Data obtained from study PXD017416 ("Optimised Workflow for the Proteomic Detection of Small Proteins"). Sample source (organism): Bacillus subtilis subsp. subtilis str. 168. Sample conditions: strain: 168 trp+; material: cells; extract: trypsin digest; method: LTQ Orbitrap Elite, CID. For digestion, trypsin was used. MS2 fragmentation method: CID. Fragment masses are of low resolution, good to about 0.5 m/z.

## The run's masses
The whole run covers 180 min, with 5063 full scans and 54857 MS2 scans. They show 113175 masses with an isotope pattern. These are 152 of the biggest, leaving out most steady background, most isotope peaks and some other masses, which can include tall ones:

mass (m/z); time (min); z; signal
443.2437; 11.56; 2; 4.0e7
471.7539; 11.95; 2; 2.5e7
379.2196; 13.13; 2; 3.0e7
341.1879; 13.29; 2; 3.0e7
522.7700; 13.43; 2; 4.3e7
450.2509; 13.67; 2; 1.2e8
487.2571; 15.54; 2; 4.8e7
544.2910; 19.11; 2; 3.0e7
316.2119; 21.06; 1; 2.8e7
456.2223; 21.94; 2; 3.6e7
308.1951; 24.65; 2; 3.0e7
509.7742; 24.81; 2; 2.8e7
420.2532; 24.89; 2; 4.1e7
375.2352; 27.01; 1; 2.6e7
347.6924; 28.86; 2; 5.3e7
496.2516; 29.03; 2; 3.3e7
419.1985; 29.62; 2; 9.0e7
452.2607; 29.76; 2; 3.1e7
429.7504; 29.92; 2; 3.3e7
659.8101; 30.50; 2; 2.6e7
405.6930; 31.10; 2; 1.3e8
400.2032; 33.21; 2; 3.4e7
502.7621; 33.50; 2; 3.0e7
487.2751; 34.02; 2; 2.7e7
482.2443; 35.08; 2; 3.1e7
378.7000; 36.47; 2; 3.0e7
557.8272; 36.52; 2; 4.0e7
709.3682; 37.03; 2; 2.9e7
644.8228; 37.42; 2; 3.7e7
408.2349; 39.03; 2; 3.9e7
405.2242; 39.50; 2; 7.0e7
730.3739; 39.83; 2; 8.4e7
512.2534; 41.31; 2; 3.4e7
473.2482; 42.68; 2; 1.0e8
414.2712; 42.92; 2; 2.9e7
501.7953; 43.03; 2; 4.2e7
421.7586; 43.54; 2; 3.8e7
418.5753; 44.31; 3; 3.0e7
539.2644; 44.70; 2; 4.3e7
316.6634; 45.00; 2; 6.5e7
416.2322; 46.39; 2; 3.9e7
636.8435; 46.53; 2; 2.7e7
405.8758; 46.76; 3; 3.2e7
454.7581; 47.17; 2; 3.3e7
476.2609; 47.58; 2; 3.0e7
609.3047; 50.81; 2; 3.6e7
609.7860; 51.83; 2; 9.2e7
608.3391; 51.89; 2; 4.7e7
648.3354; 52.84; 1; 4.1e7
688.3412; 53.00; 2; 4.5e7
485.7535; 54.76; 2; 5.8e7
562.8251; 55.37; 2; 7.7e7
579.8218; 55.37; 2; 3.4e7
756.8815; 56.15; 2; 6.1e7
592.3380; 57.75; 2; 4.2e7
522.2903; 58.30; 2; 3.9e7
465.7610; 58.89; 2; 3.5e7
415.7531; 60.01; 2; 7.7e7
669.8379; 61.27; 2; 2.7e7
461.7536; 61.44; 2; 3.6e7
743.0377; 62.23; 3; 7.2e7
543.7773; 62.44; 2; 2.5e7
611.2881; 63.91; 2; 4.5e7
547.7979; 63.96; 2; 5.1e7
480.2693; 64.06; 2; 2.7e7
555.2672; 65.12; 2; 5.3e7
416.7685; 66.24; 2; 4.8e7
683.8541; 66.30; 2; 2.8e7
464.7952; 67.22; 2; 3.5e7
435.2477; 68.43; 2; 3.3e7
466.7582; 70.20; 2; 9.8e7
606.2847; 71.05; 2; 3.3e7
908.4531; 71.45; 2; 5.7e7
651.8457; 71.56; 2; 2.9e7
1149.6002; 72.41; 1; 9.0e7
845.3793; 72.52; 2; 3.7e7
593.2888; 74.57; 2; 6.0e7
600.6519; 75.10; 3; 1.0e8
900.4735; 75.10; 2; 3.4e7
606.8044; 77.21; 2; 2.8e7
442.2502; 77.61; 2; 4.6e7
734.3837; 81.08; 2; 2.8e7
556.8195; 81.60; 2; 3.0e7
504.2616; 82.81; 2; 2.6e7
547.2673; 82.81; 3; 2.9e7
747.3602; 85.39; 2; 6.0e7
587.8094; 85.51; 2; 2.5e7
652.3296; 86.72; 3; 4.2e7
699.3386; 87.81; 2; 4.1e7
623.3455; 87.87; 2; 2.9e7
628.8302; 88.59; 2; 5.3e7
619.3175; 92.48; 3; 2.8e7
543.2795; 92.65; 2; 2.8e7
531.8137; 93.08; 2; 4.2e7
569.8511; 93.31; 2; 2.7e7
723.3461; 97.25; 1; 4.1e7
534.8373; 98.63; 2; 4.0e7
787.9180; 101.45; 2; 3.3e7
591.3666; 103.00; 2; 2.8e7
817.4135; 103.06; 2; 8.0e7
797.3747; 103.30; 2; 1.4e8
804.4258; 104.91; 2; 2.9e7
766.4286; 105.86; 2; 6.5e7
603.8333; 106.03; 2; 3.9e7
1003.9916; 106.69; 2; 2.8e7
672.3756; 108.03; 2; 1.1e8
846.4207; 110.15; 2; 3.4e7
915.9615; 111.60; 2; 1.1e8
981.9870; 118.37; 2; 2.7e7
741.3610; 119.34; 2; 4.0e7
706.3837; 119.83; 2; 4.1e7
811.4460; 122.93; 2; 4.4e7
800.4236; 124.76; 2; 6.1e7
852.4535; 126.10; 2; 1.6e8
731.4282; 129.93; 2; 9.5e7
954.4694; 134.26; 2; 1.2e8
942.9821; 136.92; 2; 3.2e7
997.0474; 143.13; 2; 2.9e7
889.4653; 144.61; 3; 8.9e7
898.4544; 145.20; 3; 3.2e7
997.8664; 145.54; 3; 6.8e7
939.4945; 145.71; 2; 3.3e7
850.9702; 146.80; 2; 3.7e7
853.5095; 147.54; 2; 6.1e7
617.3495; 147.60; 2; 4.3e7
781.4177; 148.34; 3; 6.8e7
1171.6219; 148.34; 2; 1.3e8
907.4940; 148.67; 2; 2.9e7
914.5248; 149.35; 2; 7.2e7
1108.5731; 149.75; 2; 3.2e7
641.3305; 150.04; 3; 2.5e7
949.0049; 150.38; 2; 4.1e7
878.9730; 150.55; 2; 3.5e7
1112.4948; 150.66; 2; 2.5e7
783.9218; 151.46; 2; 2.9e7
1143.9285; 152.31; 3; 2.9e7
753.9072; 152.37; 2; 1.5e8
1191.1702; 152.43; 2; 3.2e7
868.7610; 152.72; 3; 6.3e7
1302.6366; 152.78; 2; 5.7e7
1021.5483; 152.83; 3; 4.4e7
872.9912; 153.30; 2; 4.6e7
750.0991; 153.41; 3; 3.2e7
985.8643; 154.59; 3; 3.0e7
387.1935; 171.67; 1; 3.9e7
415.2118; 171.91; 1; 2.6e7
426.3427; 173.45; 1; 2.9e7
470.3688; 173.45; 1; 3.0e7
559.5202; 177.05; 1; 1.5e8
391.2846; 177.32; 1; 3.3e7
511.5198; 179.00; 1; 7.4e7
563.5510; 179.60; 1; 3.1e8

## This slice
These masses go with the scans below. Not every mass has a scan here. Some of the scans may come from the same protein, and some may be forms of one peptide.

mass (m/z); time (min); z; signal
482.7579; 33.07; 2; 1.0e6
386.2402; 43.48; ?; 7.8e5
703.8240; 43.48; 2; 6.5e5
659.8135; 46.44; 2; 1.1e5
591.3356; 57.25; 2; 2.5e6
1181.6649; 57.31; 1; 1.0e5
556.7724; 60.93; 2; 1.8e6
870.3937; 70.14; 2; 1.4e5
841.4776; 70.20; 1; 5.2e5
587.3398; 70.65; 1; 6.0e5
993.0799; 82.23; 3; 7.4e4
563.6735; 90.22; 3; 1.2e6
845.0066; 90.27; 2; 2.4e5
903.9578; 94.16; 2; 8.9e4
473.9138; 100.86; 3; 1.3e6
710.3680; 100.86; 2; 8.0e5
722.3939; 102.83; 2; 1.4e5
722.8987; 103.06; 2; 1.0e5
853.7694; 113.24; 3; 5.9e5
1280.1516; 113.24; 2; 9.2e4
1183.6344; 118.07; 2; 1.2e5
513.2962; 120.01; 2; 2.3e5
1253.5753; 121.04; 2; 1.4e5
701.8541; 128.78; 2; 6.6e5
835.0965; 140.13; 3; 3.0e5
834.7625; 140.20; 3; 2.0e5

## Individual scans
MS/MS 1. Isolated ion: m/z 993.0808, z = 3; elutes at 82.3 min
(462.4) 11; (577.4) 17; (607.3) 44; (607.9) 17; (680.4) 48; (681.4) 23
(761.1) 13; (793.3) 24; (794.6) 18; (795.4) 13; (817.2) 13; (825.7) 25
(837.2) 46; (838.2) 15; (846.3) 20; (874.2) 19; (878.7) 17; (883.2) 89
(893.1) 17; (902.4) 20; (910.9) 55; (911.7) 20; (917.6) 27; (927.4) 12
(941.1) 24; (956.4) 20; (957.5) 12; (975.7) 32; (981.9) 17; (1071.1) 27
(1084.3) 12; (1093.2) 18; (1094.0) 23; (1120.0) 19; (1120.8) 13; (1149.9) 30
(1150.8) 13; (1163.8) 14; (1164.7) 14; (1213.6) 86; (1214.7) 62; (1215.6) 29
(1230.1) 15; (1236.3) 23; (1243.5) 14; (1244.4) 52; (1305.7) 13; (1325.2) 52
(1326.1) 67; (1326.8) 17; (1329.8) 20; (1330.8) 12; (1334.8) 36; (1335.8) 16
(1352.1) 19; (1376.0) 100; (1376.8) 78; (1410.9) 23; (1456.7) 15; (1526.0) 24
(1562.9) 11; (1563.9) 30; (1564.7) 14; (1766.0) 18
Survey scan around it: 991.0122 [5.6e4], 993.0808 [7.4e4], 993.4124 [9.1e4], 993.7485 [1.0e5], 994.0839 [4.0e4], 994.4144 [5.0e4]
Fragment ions: 680.4 is y5+; 793.3 is y6+ +I; 956.4 is y7+ +Y; 1213.6 is y9+ +PC(+57.02); 607.3 is y9++; 1456.7 is y11+ +QD; 837.2 is y13++ +TD; 1120.0 is y18++; 1163.8 is y19++ +S; 1243.5 is y20++ +C(+57.02); 1325.2 is y21++ +Y; 1376.0 is y22++ +T; 917.6 is y22+++; 1305.7 is b11+; 825.7 is b14++ +TDQ; 883.2 is b15++ +D; 1093.2 is b18++ +PC(+57.02)Y; 1149.9 is b19++ +I; 874.2 is b15-H2O++; 681.4 is y5+ isotope; 957.5 is y7+ isotope; 1214.7 is y9+ isotope
Candidate: NLTYC(+57.02)SVC(+57.02)GHITDQDPC(+57.02)YIC(+57.02)EDTR [near certain]
From: Recombination protein RecR (recR, P24277)

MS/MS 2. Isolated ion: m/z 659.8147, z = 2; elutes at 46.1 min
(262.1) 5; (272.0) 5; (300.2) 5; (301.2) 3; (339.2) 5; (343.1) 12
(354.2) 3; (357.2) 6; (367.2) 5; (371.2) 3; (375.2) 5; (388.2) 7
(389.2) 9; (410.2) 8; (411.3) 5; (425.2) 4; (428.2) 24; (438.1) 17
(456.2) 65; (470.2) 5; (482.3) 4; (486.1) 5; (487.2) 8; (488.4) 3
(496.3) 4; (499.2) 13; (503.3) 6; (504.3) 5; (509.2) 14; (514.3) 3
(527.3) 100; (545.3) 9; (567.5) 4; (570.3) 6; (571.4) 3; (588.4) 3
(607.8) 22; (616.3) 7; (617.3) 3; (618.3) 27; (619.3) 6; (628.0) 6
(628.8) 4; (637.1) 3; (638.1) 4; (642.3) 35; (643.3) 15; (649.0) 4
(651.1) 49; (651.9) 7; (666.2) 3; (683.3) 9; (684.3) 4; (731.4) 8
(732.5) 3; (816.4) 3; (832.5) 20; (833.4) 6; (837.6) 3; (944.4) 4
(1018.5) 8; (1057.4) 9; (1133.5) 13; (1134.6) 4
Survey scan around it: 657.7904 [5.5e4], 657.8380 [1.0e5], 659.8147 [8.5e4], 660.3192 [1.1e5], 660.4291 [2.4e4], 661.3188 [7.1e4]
Fragment ions: 262.1 is y2+ +SR; 375.2 is y3+ +I; 503.3 is y4+ +Q; 618.3 is y5+ +D; 731.4 is y6+ +I; 832.5 is y7+ +T; 1018.5 is y9+ +GE; 1133.5 is y10+ +D; 487.2 is b5+; 588.4 is b6+ +T; 816.4 is b8+ +ID; 1057.4 is b10+ +QI; 570.3 is b6-H2O+; 683.3 is b7-H2O+; 651.1 is p-H2O++; 488.4 is b5+ isotope; 619.3 is y5+ isotope; 684.3 is b7-H2O+ isotope; 732.5 is y6+ isotope; 833.4 is y7+ isotope; 1134.6 is y10+ isotope
Candidate: (+57.02)-GADGETIDQISR [likely]
From: Thymidylate synthase 2 (thyA2, P11044), if the peptide is right

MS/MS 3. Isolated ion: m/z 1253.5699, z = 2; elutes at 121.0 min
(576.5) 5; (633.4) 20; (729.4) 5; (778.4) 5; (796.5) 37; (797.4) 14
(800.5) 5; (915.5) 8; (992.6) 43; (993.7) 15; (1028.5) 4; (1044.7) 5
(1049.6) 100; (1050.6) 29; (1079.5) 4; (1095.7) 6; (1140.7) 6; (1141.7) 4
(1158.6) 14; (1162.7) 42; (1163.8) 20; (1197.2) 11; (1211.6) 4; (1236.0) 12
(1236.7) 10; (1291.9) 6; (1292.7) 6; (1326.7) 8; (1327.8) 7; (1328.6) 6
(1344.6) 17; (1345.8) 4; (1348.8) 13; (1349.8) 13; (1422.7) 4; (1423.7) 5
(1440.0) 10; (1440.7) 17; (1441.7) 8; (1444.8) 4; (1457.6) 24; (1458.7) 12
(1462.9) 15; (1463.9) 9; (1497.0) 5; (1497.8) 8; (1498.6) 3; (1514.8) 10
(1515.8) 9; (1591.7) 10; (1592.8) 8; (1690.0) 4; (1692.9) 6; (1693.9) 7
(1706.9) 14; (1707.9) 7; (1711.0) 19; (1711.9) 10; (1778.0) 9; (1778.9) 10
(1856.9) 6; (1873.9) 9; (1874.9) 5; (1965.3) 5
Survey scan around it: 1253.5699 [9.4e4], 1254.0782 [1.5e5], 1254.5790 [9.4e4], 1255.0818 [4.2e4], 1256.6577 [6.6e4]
Fragment ions: 576.5 is y4+; 633.4 is y5+ +G; 796.5 is y6+ +Y; 992.6 is y8+ +PV; 1049.6 is y9+ +G; 1162.7 is y10+ +L; 1348.8 is y12+ +GE; 1462.9 is y13+ +N; 1591.7 is y14+ +E; 1706.9 is y15+ +D; 1778.0 is y16+ +A; 1197.2 is y20++; 729.4 is b5+; 800.5 is b6+ +A; 915.5 is b7+ +D; 1044.7 is b8+ +E; 1158.6 is b9+ +N; 1344.6 is b11+ +GE; 1457.6 is b12+ +L; 1514.8 is b13+ +G; 1711.0 is b15+ +PV; 1873.9 is b16+ +Y; 778.4 is y6-H2O+; 1444.8 is y13-H2O+; 1690.0 is y15-NH3+; 1140.7 is b9-H2O+; 1326.7 is b11-H2O+; 1440.7 is b12-NH3+; 1692.9 is b15-H2O+; 1693.9 is b15-NH3+; 1856.9 is b16-NH3+; 797.4 is y6+ isotope; 993.7 is y8+ isotope; 1050.6 is y9+ isotope; 1163.8 is y10+ isotope; 1327.8 is b11-H2O+ isotope; 1345.8 is b11+ isotope; 1349.8 is y12+ isotope; 1441.7 is b12-NH3+ isotope; 1458.7 is b12+ isotope; 1463.9 is y13+ isotope; 1515.8 is b13+ isotope; 1592.8 is y14+ isotope; 1707.9 is y15+ isotope; 1711.9 is b15+ isotope; 1778.9 is y16+ isotope; 1874.9 is b16+ isotope
Candidate: IWNEWADENGELGPVYGSQWR [near certain]
From: Thymidylate synthase 2 (thyA2, P11044)

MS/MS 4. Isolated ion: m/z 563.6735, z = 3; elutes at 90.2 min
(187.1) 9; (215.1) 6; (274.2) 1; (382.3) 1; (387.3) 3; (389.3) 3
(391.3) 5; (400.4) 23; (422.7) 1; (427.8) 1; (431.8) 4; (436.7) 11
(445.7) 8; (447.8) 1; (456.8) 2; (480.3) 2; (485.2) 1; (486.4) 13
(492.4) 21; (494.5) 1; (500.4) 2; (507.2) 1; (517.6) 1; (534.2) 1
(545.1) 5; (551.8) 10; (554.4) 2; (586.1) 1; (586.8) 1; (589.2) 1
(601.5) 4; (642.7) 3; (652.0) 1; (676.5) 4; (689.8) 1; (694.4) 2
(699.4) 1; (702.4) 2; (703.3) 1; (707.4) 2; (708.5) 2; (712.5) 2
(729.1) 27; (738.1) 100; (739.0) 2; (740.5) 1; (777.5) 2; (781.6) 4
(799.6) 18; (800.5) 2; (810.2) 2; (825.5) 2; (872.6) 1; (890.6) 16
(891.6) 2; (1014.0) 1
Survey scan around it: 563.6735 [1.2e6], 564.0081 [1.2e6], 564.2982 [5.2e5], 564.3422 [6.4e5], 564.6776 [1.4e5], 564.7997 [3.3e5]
Fragment ions: 387.3 is y3+ +IVR; 500.4 is y4+ +L; 601.5 is y5+ +T; 799.6 is y7+ +PT; 400.4 is y7++; 456.8 is y8++ +L; 738.1 is y13++; 492.4 is y13+++; 215.1 is b2+ +TL; 676.5 is b6+; 777.5 is b7+ +T; 389.3 is b7++; 890.6 is b8+ +L; 445.7 is b8++; 545.1 is b10++ +PT; 781.6 is y7-H2O+; 391.3 is y7-H2O++; 729.1 is y13-H2O++; 436.7 is b8-H2O++; 187.1 is a2+; 800.5 is y7+ isotope; 891.6 is b8+ isotope
Candidate: TLPQHVTLPTTLIVR [near certain]
From: HTH-type transcriptional repressor MelR (melR, O34829)

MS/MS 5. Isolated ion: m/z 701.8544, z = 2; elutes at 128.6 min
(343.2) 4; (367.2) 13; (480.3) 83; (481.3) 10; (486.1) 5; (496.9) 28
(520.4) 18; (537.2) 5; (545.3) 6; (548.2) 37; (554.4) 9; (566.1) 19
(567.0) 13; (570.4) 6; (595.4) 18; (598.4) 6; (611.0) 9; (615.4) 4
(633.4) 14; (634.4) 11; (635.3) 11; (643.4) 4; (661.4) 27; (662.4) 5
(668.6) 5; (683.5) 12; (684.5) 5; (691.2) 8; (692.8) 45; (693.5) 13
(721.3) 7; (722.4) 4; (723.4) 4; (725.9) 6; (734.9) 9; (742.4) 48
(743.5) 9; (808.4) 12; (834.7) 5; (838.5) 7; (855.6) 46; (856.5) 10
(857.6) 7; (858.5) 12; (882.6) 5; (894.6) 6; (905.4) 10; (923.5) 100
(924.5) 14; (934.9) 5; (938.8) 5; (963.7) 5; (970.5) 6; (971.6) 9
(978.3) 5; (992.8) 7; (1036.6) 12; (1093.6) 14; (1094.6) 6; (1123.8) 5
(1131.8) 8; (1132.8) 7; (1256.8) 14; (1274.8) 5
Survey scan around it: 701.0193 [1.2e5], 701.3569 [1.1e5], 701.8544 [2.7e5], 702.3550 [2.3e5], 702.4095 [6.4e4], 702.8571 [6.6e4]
Fragment ions: 367.2 is y3+ +GYK; 480.3 is y4+ +L; 595.4 is y5+ +D; 742.4 is y6+ +F; 855.6 is y7+ +L; 496.9 is y8++ +H; 554.4 is y9++ +D; 611.0 is y10++ +I; 548.2 is b5+; 661.4 is b6+ +L; 808.4 is b7+ +F; 923.5 is b8+ +D; 1036.6 is b9+ +L; 1093.6 is b10+ +G; 1256.8 is b11+ +Y; 838.5 is y7-NH3+; 1274.8 is y11-NH3+; 643.4 is b6-H2O+; 520.4 is a5+; 633.4 is a6+; 692.8 is p-H2O++; 481.3 is y4+ isotope; 662.4 is b6+ isotope; 743.5 is y6+ isotope; 856.5 is y7+ isotope; 924.5 is b8+ isotope; 1094.6 is b10+ isotope
Candidate: (-17.03)-QAIDHLFDLGYK [near certain]
From: HTH-type transcriptional repressor MelR (melR, O34829)

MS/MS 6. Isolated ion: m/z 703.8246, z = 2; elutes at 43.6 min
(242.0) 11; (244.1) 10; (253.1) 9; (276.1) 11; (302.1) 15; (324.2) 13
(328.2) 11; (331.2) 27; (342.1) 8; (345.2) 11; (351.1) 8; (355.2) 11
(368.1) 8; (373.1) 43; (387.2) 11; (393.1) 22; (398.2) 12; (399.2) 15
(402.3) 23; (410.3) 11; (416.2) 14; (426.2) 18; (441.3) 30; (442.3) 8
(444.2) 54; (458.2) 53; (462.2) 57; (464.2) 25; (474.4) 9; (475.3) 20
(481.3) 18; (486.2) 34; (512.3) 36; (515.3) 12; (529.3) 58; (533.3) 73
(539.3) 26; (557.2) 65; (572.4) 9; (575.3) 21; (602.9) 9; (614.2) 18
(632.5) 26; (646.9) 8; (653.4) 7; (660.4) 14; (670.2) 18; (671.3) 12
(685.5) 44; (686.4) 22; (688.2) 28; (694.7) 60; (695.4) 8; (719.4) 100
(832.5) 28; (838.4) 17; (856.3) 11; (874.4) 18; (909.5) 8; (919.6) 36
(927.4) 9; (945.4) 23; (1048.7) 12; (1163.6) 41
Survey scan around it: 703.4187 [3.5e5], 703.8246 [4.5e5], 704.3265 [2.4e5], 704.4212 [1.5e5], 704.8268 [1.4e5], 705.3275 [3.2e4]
Fragment ions: 276.1 is y2+ +TR; 462.2 is y4+ +GE; 533.3 is y5+ +A; 632.5 is y6+ +V; 719.4 is y7+ +S; 832.5 is y8+ +L; 919.6 is y9+ +S; 1048.7 is y10+ +E; 1163.6 is y11+ +D; 646.9 is y12++ +E; 244.1 is b2+ +NE; 575.3 is b5+ +DES; 688.2 is b6+ +L; 874.4 is b8+ +SV; 945.4 is b9+ +A; 387.2 is y3-H2O+; 444.2 is y4-H2O+; 351.1 is y7-H2O++; 342.1 is b3-NH3+; 557.2 is b5-H2O+; 670.2 is b6-H2O+; 856.3 is b8-H2O+; 927.4 is b9-H2O+; 331.2 is a3+; 694.7 is p-H2O++
Candidate: NEDESLSVAGETR [near certain]
From: HTH-type transcriptional repressor MelR (melR, O34829)

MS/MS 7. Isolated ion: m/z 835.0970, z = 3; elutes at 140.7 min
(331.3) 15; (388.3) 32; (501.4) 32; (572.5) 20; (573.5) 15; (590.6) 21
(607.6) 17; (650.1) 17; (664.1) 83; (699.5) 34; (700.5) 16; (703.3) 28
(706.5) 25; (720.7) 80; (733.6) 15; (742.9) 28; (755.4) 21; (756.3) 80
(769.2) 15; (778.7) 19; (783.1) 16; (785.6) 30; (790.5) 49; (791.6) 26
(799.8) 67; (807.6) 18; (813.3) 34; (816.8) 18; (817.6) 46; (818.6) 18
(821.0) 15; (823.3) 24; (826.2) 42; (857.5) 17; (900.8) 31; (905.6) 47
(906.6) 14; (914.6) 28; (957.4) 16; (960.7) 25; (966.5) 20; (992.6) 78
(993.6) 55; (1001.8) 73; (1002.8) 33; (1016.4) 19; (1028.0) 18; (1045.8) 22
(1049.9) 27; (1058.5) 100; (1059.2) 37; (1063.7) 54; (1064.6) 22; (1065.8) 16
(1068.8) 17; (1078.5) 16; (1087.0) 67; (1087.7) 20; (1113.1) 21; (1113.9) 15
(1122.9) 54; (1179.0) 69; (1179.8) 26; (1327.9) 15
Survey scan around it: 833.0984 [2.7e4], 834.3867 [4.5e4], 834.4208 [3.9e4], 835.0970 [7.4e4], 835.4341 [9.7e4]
Fragment ions: 331.3 is y3+ +ALK; 388.3 is y4+ +G; 501.4 is y5+ +I; 572.5 is y6+ +A; 703.3 is y7+ +M; 790.5 is y8+ +S; 905.6 is y9+ +D; 992.6 is y10+ +S; 1063.7 is y11+ +A; 664.1 is b12++; 756.3 is b14++ +IA; 799.8 is b15++ +S; 857.5 is b16++ +D; 900.8 is b17++ +S; 966.5 is b18++ +M; 1001.8 is b19++ +A; 1058.5 is b20++ +I; 1087.0 is b21++ +G; 1122.9 is b22++ +A; 1179.0 is b23++ +L; 1016.4 is b10-NH3+; 791.6 is y8+ isotope; 906.6 is y9+ isotope; 993.6 is y10+ isotope; 1064.6 is y11+ isotope
Candidate: AIDQ(+0.98)GHLPEAFFIASDSMAIGALK [very likely]
From: HTH-type transcriptional repressor MelR (melR, O34829)

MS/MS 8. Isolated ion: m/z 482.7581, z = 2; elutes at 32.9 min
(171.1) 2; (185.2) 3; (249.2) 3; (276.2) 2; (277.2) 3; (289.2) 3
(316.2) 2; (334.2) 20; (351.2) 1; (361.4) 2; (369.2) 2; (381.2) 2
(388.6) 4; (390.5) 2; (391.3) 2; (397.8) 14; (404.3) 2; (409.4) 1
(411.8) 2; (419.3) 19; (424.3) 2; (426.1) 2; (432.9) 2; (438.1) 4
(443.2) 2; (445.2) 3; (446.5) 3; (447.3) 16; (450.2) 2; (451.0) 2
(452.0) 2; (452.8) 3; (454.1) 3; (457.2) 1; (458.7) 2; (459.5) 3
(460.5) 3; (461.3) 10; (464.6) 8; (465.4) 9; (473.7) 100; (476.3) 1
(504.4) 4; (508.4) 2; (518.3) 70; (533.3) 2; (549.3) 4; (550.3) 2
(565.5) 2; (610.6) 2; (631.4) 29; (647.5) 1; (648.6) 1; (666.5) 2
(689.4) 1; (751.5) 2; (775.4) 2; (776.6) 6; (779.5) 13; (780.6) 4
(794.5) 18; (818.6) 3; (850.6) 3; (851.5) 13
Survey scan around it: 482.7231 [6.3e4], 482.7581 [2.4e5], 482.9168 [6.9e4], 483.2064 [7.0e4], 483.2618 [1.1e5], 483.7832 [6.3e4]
Fragment ions: 276.2 is y2+ +EK; 461.3 is y4+ +GQ; 518.3 is y5+ +G; 631.4 is y6+ +I; 794.5 is y7+ +Y; 397.8 is y7++; 851.5 is y8+ +G; 171.1 is b2+ +LG; 334.2 is b3+ +Y; 447.3 is b4+ +I; 504.4 is b5+ +G; 818.6 is b8+ +GQE; 316.2 is b3-H2O+; 419.3 is a4+; 473.7 is p-H2O++
Candidate: LGYIGGQEK [near certain]
From: HTH-type transcriptional repressor MelR (melR, O34829)

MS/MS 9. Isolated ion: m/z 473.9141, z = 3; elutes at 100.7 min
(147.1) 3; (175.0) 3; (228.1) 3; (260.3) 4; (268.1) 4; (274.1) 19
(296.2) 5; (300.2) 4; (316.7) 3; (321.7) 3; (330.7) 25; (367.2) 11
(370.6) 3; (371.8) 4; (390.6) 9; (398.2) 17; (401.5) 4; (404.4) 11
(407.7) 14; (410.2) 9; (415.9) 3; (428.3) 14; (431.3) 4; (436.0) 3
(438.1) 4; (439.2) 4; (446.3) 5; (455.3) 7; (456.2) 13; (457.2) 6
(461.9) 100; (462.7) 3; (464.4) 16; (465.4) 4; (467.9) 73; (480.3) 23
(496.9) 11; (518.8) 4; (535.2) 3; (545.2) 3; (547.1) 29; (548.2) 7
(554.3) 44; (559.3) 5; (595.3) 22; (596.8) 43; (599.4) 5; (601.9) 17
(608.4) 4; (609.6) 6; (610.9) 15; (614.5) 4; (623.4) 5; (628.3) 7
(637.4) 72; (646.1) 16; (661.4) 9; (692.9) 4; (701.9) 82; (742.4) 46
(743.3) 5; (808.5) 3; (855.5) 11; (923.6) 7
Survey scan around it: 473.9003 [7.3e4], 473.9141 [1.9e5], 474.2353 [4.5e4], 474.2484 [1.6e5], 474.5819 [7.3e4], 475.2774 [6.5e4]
Relative to scan 5, this peptide measures about 17.03 Da heavier. Recurring here: scan 5's y3+, y4+, y5+, y6+, y7+, y8++, y9++ and y10++.
Fragment ions: 147.1 is y1+ +K; 367.2 is y3+ +GY; 480.3 is y4+ +L; 595.3 is y5+ +D; 742.4 is y6+ +F; 371.8 is y6++; 855.5 is y7+ +L; 496.9 is y8++ +H; 554.3 is y9++ +D; 610.9 is y10++ +I; 407.7 is y10+++; 637.4 is b11++; 601.9 is y10-H2O++; 296.2 is b3-NH3+; 410.2 is b4-H2O+; 661.4 is b6-NH3+; 330.7 is b6-H2O++; 404.4 is b7-H2O++; 461.9 is b8-H2O++; 428.3 is b4+ or y7++; 467.9 is p-H2O+++; 743.3 is y6+ isotope
Candidate: QAIDHLFDLGYK [near certain]
From: HTH-type transcriptional repressor MelR (melR, O34829)

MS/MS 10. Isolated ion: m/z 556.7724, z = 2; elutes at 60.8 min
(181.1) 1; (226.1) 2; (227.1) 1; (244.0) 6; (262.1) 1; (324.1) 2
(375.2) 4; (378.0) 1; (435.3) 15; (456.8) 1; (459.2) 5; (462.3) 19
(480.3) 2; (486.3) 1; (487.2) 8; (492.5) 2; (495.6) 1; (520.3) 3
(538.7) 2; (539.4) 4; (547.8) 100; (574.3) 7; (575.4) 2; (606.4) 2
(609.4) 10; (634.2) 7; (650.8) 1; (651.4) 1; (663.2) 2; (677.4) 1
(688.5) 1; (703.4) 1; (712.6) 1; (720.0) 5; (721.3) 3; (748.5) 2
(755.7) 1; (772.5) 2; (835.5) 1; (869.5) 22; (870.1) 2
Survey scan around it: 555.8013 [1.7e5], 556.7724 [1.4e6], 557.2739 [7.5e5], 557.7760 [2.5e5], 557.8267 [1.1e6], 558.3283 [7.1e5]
Fragment ions: 375.2 is y3+ +SIR; 462.3 is y4+ +S; 609.4 is y5+ +F; 869.5 is y7+ +PY; 435.3 is y7++; 244.0 is b2+ +QD; 487.2 is b4-NH3+; 634.2 is b5-NH3+; 547.8 is p-H2O++
Candidate: QDPYFSSIR [near certain]
From: HTH-type transcriptional repressor MelR (melR, O34829)

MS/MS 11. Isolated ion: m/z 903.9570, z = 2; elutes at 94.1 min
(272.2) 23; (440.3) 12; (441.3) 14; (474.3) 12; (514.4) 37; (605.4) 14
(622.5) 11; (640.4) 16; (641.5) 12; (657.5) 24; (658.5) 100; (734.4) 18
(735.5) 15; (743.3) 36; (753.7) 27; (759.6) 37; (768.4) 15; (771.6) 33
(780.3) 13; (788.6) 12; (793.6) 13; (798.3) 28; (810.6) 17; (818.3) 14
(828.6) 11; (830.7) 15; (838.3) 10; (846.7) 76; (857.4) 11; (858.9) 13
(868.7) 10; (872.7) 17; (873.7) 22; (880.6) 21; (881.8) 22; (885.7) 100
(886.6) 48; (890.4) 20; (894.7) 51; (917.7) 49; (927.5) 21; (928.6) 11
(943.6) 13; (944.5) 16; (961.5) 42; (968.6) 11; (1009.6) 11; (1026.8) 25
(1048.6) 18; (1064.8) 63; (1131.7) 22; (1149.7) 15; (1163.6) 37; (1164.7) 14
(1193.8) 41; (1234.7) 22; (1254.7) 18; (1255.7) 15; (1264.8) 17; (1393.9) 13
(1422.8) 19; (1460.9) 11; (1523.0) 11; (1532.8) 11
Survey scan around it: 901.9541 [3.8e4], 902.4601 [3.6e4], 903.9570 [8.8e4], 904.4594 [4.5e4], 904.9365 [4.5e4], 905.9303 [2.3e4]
Fragment ions: 658.5 is y6+; 759.6 is y7+ +T; 846.7 is y8+ +S; 917.7 is y9+ +A; 1064.8 is y10+ +F; 1193.8 is y11+ +E; 1264.8 is y12+ +A; 1393.9 is y13+ +E; 1523.0 is y14+ +E; 743.3 is b7+; 890.4 is b8+ +F; 961.5 is b9+ +A; 1048.6 is b10+ +S; 1149.7 is b11+ +T; 1460.9 is b14+ +PLT; 640.4 is y6-H2O+; 828.6 is y8-H2O+; 943.6 is b9-H2O+; 944.5 is b9-NH3+; 1131.7 is b11-H2O+; 894.7 is p-H2O++
Candidate: NGIEEAEFASTPLTTVK [near certain]
From: HTH-type transcriptional repressor MelR (melR, O34829)

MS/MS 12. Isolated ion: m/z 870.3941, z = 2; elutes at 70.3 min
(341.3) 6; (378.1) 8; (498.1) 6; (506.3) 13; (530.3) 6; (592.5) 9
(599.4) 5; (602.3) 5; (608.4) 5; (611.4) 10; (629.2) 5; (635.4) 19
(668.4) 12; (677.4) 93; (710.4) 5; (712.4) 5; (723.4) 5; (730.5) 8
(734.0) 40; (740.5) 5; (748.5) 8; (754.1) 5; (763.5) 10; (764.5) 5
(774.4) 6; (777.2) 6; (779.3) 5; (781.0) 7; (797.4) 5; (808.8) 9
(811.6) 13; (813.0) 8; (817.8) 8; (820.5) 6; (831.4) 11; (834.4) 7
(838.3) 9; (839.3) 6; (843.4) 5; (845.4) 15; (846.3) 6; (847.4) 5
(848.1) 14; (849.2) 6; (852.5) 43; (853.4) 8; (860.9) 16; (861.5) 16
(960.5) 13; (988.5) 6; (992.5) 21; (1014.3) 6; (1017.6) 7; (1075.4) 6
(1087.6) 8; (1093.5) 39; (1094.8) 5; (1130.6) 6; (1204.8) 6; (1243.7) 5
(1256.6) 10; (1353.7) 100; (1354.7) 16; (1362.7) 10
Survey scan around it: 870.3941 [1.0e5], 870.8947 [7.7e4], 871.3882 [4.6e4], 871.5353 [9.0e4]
Fragment ions: 378.1 is y3+ +C(+57.02)AK; 506.3 is y4+ +Q; 635.4 is y5+ +E; 992.5 is y8+ +EEV; 1093.5 is y9+ +T; 1256.6 is y10+ +Y; 1353.7 is y11+ +P; 677.4 is y11++; 734.0 is y12++ +L; 748.5 is b7+; 1362.7 is b12+; 845.4 is y7-H2O+; 668.4 is y11-H2O++; 730.5 is b7-H2O+; 988.5 is b9-H2O+; 1087.6 is b10-H2O+; 861.5 is p-H2O++; 846.3 is y7-H2O+ isotope; 1354.7 is y11+ isotope
Candidate: EGSLPYTEEVEQC(+57.02)AK [near certain]
From: Uncharacterized HTH-type transcriptional regulator YuxN (yuxN, P40950)

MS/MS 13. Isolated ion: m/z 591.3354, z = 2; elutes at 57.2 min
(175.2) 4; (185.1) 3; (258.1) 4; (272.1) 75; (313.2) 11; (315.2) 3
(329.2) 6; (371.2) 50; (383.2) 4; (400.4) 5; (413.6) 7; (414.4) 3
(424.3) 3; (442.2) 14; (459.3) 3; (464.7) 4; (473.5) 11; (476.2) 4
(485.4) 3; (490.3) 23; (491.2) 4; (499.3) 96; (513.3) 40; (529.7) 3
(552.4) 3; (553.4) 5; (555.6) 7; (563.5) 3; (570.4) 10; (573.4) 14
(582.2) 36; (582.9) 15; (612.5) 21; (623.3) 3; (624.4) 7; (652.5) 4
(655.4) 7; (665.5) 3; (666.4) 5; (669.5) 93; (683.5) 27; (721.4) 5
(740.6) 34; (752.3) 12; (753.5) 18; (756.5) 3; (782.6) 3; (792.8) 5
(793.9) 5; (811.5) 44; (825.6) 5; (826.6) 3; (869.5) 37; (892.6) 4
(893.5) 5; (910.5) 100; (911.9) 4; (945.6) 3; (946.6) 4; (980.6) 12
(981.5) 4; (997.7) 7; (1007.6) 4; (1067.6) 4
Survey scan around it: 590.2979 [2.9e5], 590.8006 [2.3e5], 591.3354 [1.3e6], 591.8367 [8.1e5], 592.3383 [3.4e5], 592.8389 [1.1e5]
Fragment ions: 175.2 is y1+ +R; 272.1 is y2+ +P; 371.2 is y3+ +V; 499.3 is y4+ +Q; 612.5 is y5+ +L; 669.5 is y6+ +G; 740.6 is y7+ +A; 869.5 is y8+ +E; 185.1 is b2+ +AL; 313.2 is b3+ +Q; 442.2 is b4+ +E; 513.3 is b5+ +A; 570.4 is b6+ +G; 683.5 is b7+ +L; 811.5 is b8+ +Q; 910.5 is b9+ +V; 1007.6 is b10+ +P; 980.6 is y9-NH3+; 490.3 is y9-H2O++; 424.3 is b4-H2O+; 552.4 is b6-H2O+; 553.4 is b6-NH3+; 665.5 is b7-H2O+; 666.4 is b7-NH3+; 892.6 is b9-H2O+; 893.5 is b9-NH3+; 655.4 is a7+; 582.2 is p-H2O++; 981.5 is y9-NH3+ isotope
Candidate: ALQEAGLQVPR [near certain]
From: HTH-type transcriptional repressor MelR (melR, O34829)

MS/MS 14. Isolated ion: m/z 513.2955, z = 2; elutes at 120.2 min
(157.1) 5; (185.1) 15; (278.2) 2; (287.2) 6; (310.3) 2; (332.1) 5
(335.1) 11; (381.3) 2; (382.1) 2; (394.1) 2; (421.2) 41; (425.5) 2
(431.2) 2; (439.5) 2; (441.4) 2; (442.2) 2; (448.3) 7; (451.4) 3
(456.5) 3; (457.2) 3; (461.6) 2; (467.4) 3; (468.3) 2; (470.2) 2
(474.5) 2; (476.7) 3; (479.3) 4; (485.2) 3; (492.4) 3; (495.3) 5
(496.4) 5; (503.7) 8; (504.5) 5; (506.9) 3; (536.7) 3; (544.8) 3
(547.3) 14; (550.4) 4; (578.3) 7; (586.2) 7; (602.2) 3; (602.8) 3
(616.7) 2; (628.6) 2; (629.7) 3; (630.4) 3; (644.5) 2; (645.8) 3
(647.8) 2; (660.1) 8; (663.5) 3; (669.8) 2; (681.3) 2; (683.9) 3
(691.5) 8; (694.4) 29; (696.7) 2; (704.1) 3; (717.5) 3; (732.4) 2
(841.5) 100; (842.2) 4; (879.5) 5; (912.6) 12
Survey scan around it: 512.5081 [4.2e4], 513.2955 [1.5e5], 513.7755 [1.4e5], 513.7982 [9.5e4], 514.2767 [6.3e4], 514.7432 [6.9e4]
Fragment ions: 278.2 is y2+ +MK; 335.1 is y3+ +G; 448.3 is y4+ +L; 547.3 is y5+ +V; 694.4 is y6+ +F; 841.5 is y7+ +F; 421.2 is y7++; 912.6 is y8+ +A; 185.1 is b2+ +LA; 332.1 is b3+ +F; 479.3 is b4+ +F; 578.3 is b5+ +V; 691.5 is b6+ +L; 879.5 is b8+ +GM; 431.2 is y4-NH3+; 157.1 is a2+
Candidate: LAFFVLGMK [near certain]
From: Recombination protein RecR (recR, P24277)

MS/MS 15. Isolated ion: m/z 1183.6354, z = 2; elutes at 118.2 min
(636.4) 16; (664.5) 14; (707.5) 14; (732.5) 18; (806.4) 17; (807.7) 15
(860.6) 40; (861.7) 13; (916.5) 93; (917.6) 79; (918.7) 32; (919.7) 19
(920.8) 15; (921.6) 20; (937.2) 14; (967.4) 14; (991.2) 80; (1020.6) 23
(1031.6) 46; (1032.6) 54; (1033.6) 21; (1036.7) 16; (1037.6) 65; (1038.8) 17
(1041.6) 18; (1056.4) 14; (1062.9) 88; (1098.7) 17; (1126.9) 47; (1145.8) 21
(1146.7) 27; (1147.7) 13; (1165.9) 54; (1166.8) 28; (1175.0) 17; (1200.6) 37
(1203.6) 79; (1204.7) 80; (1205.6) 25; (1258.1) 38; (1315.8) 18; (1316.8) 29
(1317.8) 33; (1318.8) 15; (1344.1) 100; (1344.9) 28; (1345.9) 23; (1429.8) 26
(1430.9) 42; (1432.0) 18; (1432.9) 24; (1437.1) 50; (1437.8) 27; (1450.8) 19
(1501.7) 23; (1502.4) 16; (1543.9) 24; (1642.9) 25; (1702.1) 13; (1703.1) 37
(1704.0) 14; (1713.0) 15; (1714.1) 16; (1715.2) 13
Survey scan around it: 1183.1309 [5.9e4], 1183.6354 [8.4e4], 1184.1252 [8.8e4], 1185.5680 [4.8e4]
Fragment ions: no ion series assigned
Candidate: unassigned

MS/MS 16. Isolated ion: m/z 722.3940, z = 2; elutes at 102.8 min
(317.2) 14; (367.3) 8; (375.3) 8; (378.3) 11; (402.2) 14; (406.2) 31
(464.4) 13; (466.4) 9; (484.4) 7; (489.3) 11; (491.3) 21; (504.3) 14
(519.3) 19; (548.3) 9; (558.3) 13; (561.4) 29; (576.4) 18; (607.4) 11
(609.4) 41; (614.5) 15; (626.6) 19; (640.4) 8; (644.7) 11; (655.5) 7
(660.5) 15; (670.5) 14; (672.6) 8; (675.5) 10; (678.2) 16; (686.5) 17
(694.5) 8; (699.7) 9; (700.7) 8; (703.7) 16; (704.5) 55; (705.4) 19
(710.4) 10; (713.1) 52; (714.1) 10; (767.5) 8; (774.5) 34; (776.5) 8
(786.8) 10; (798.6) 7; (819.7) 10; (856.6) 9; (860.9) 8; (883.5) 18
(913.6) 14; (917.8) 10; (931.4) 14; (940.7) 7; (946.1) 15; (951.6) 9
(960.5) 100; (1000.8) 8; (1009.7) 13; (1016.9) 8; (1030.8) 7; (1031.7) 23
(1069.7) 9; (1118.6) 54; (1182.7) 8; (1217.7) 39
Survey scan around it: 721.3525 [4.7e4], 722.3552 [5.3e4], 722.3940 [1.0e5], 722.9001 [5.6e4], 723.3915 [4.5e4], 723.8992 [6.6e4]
Fragment ions: 375.3 is y3+ +IDK; 504.3 is y4+ +E; 561.4 is y5+ +G; 660.5 is y6+ +V; 774.5 is y7+ +N; 960.5 is y8+ +W; 1031.7 is y9+ +A; 1118.6 is y10+ +S; 1217.7 is y11+ +V; 609.4 is y11++; 484.4 is b5+; 670.5 is b6+ +W; 883.5 is b8+ +NV; 940.7 is b9+ +G; 1069.7 is b10+ +E; 1182.7 is b11+ +I; 466.4 is b5-H2O+; 767.5 is b7-NH3+; 713.1 is p-H2O++
Candidate: LIVSAWNVGEIDK [near certain]
From: Thymidylate synthase 2 (thyA2, P11044)

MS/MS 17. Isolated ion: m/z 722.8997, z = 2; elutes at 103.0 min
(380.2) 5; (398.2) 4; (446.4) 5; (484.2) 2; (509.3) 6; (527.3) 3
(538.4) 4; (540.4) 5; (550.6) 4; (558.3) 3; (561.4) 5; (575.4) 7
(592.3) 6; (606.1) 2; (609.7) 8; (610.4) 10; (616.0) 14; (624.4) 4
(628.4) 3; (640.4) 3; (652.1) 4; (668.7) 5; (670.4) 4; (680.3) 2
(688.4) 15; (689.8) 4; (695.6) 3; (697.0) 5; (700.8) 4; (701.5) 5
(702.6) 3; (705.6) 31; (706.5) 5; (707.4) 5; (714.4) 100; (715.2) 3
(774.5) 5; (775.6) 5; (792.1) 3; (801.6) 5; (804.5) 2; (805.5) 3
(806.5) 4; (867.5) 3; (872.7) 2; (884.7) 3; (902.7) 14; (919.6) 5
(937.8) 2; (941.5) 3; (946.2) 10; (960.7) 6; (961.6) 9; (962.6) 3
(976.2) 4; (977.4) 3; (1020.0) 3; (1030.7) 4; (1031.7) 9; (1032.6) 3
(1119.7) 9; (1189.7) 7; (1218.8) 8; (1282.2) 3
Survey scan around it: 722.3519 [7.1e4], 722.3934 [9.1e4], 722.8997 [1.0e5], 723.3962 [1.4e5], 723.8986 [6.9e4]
Fragment ions: no ion series assigned
Candidate: none found

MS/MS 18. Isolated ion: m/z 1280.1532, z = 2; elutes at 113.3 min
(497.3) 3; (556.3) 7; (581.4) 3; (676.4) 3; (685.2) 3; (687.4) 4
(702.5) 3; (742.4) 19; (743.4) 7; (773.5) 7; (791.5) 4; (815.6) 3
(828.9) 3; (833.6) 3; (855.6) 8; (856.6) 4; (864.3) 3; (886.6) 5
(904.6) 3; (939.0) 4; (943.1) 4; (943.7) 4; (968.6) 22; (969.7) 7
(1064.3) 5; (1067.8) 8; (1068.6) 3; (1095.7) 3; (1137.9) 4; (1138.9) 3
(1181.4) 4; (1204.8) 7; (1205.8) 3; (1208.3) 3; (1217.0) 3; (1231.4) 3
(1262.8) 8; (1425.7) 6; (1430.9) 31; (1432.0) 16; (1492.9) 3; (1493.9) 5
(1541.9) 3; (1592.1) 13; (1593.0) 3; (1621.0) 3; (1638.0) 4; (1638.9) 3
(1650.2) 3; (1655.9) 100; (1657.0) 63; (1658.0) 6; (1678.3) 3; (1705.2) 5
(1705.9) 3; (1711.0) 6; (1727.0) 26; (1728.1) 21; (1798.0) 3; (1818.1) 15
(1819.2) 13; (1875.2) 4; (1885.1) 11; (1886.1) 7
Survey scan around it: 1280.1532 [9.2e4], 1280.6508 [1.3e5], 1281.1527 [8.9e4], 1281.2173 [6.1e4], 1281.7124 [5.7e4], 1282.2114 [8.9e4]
Fragment ions: 556.3 is y4+; 742.4 is y6+ +GE; 855.6 is y7+ +I; 968.6 is y8+ +L; 1067.8 is y9+ +V; 1204.8 is y10+ +H; 1430.9 is y12+ +PE; 1655.9 is y14+ +PQ; 1727.0 is y15+ +A; 864.3 is y15++; 1798.0 is y16+ +A; 1885.1 is y17+ +S; 943.1 is y17++; 1064.3 is y19++ +LE; 1137.9 is y20++ +F; 833.6 is b8+; 904.6 is b9+ +A; 1492.9 is b14+; 1592.1 is b15+ +V; 1705.2 is b16+ +L; 1818.1 is b17+ +I; 1875.2 is b18+ +G; 1541.9 is y13-NH3+; 1638.0 is y14-H2O+; 815.6 is b8-H2O+; 886.6 is b9-H2O+; 743.4 is y6+ isotope; 856.6 is y7+ isotope; 969.7 is y8+ isotope; 1068.6 is y9+ isotope; 1205.8 is y10+ isotope; 1432.0 is y12+ isotope; 1593.0 is b15+ isotope; 1657.0 is y14+ isotope; 1728.1 is y15+ isotope; 1819.2 is b17+ isotope; 1886.1 is y17+ isotope
Candidate: LTAFLESAAPQPEHVLIGEYSMR [near certain]
From: HTH-type transcriptional repressor MelR (melR, O34829)

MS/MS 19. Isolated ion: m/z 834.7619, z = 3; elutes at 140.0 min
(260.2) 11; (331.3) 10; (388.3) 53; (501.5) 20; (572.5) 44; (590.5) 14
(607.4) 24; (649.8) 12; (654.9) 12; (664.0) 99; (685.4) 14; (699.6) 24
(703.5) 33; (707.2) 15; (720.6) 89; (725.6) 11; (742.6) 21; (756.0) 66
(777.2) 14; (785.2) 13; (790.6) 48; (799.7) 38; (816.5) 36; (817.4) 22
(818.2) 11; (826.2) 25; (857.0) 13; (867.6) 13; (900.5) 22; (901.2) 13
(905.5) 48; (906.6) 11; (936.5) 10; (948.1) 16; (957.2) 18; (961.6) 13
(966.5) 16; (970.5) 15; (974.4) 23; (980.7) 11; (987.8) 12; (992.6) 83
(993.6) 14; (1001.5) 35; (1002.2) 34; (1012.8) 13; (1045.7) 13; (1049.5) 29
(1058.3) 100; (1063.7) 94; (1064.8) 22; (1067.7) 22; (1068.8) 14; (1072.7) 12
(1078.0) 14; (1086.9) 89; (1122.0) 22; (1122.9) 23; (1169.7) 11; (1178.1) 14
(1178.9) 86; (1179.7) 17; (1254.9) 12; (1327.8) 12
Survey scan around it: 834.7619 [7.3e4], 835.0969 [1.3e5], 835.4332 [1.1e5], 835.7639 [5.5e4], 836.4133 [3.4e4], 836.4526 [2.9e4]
Compared with scan 7, this peptide measures about 1.01 Da lighter. Shared peaks include that scan's y4+, y5+, y6+, y7+, y8+, y9+, y10+ and y11+.
Fragment ions: 260.2 is y2+ +LK; 331.3 is y3+ +A; 388.3 is y4+ +G; 501.5 is y5+ +I; 572.5 is y6+ +A; 703.5 is y7+ +M; 790.6 is y8+ +S; 905.5 is y9+ +D; 992.6 is y10+ +S; 1063.7 is y11+ +A; 961.6 is b9+; 1179.7 is b11+ +AF; 590.5 is b11++; 664.0 is b12++ +F; 720.6 is b13++ +I; 756.0 is b14++ +A; 799.7 is b15++ +S; 857.0 is b16++ +D; 900.5 is b17++ +S; 1001.5 is b19++ +MA; 1058.3 is b20++ +I; 1086.9 is b21++ +G; 1122.0 is b22++ +A; 1178.9 is b23++ +L; 654.9 is b12-H2O++; 957.2 is b18-H2O++; 1169.7 is b23-H2O++; 906.6 is y9+ isotope; 993.6 is y10+ isotope; 1064.8 is y11+ isotope
Candidate: AIDQGHLPEAFFIASDSMAIGALK [near certain]
From: HTH-type transcriptional repressor MelR (melR, O34829)

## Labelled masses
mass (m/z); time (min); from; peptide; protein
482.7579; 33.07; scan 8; LGYIGGQEK; melR
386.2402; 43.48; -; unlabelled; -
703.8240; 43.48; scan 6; NEDESLSVAGETR; melR
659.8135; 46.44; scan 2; (+57.02)-GADGETIDQISR (uncertain); thyA2, if the peptide is right
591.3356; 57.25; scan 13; ALQEAGLQVPR; melR
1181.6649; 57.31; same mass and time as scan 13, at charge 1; ALQEAGLQVPR; melR
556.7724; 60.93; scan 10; QDPYFSSIR; melR
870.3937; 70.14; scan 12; EGSLPYTEEVEQC(+57.02)AK; yuxN
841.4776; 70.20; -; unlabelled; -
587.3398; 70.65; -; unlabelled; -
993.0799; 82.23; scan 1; NLTYC(+57.02)SVC(+57.02)GHITDQDPC(+57.02)YIC(+57.02)EDTR; recR
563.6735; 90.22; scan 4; TLPQHVTLPTTLIVR; melR
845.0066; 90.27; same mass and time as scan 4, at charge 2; TLPQHVTLPTTLIVR; melR
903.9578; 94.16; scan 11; NGIEEAEFASTPLTTVK; melR
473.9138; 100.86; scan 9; QAIDHLFDLGYK; melR
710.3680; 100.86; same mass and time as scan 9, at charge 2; QAIDHLFDLGYK; melR
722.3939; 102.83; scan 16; LIVSAWNVGEIDK; thyA2
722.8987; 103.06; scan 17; unlabelled; -
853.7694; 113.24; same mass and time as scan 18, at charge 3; LTAFLESAAPQPEHVLIGEYSMR; melR
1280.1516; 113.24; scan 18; LTAFLESAAPQPEHVLIGEYSMR; melR
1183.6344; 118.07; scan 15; unlabelled; -
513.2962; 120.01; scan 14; LAFFVLGMK; recR
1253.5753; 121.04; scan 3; IWNEWADENGELGPVYGSQWR; thyA2
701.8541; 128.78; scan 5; (-17.03)-QAIDHLFDLGYK; melR
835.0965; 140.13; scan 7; AIDQ(+0.98)GHLPEAFFIASDSMAIGALK; melR
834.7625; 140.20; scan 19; AIDQGHLPEAFFIASDSMAIGALK; melR

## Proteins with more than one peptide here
- Scans 1 and 14: 2 peptides of Recombination protein RecR (recR, P24277). These scans cover residues 28-36 and 53-76 of its 198 residues.
- Scans 3 and 16: 2 peptides of Thymidylate synthase 2 (thyA2, P11044). These scans cover residues 79-99 and 128-140 of its 264 residues. Scan 2 may belong here too.
- Scans 4, 5, 6, 7, 8, 9, 10, 11, 13, 18 and 19: 9 peptides of HTH-type transcriptional repressor MelR (melR, O34829). These scans cover residues 23-35, 80-88, 168-179, 181-189, 208-230, 239-273, 281-297 and 319-333 of its 344 residues.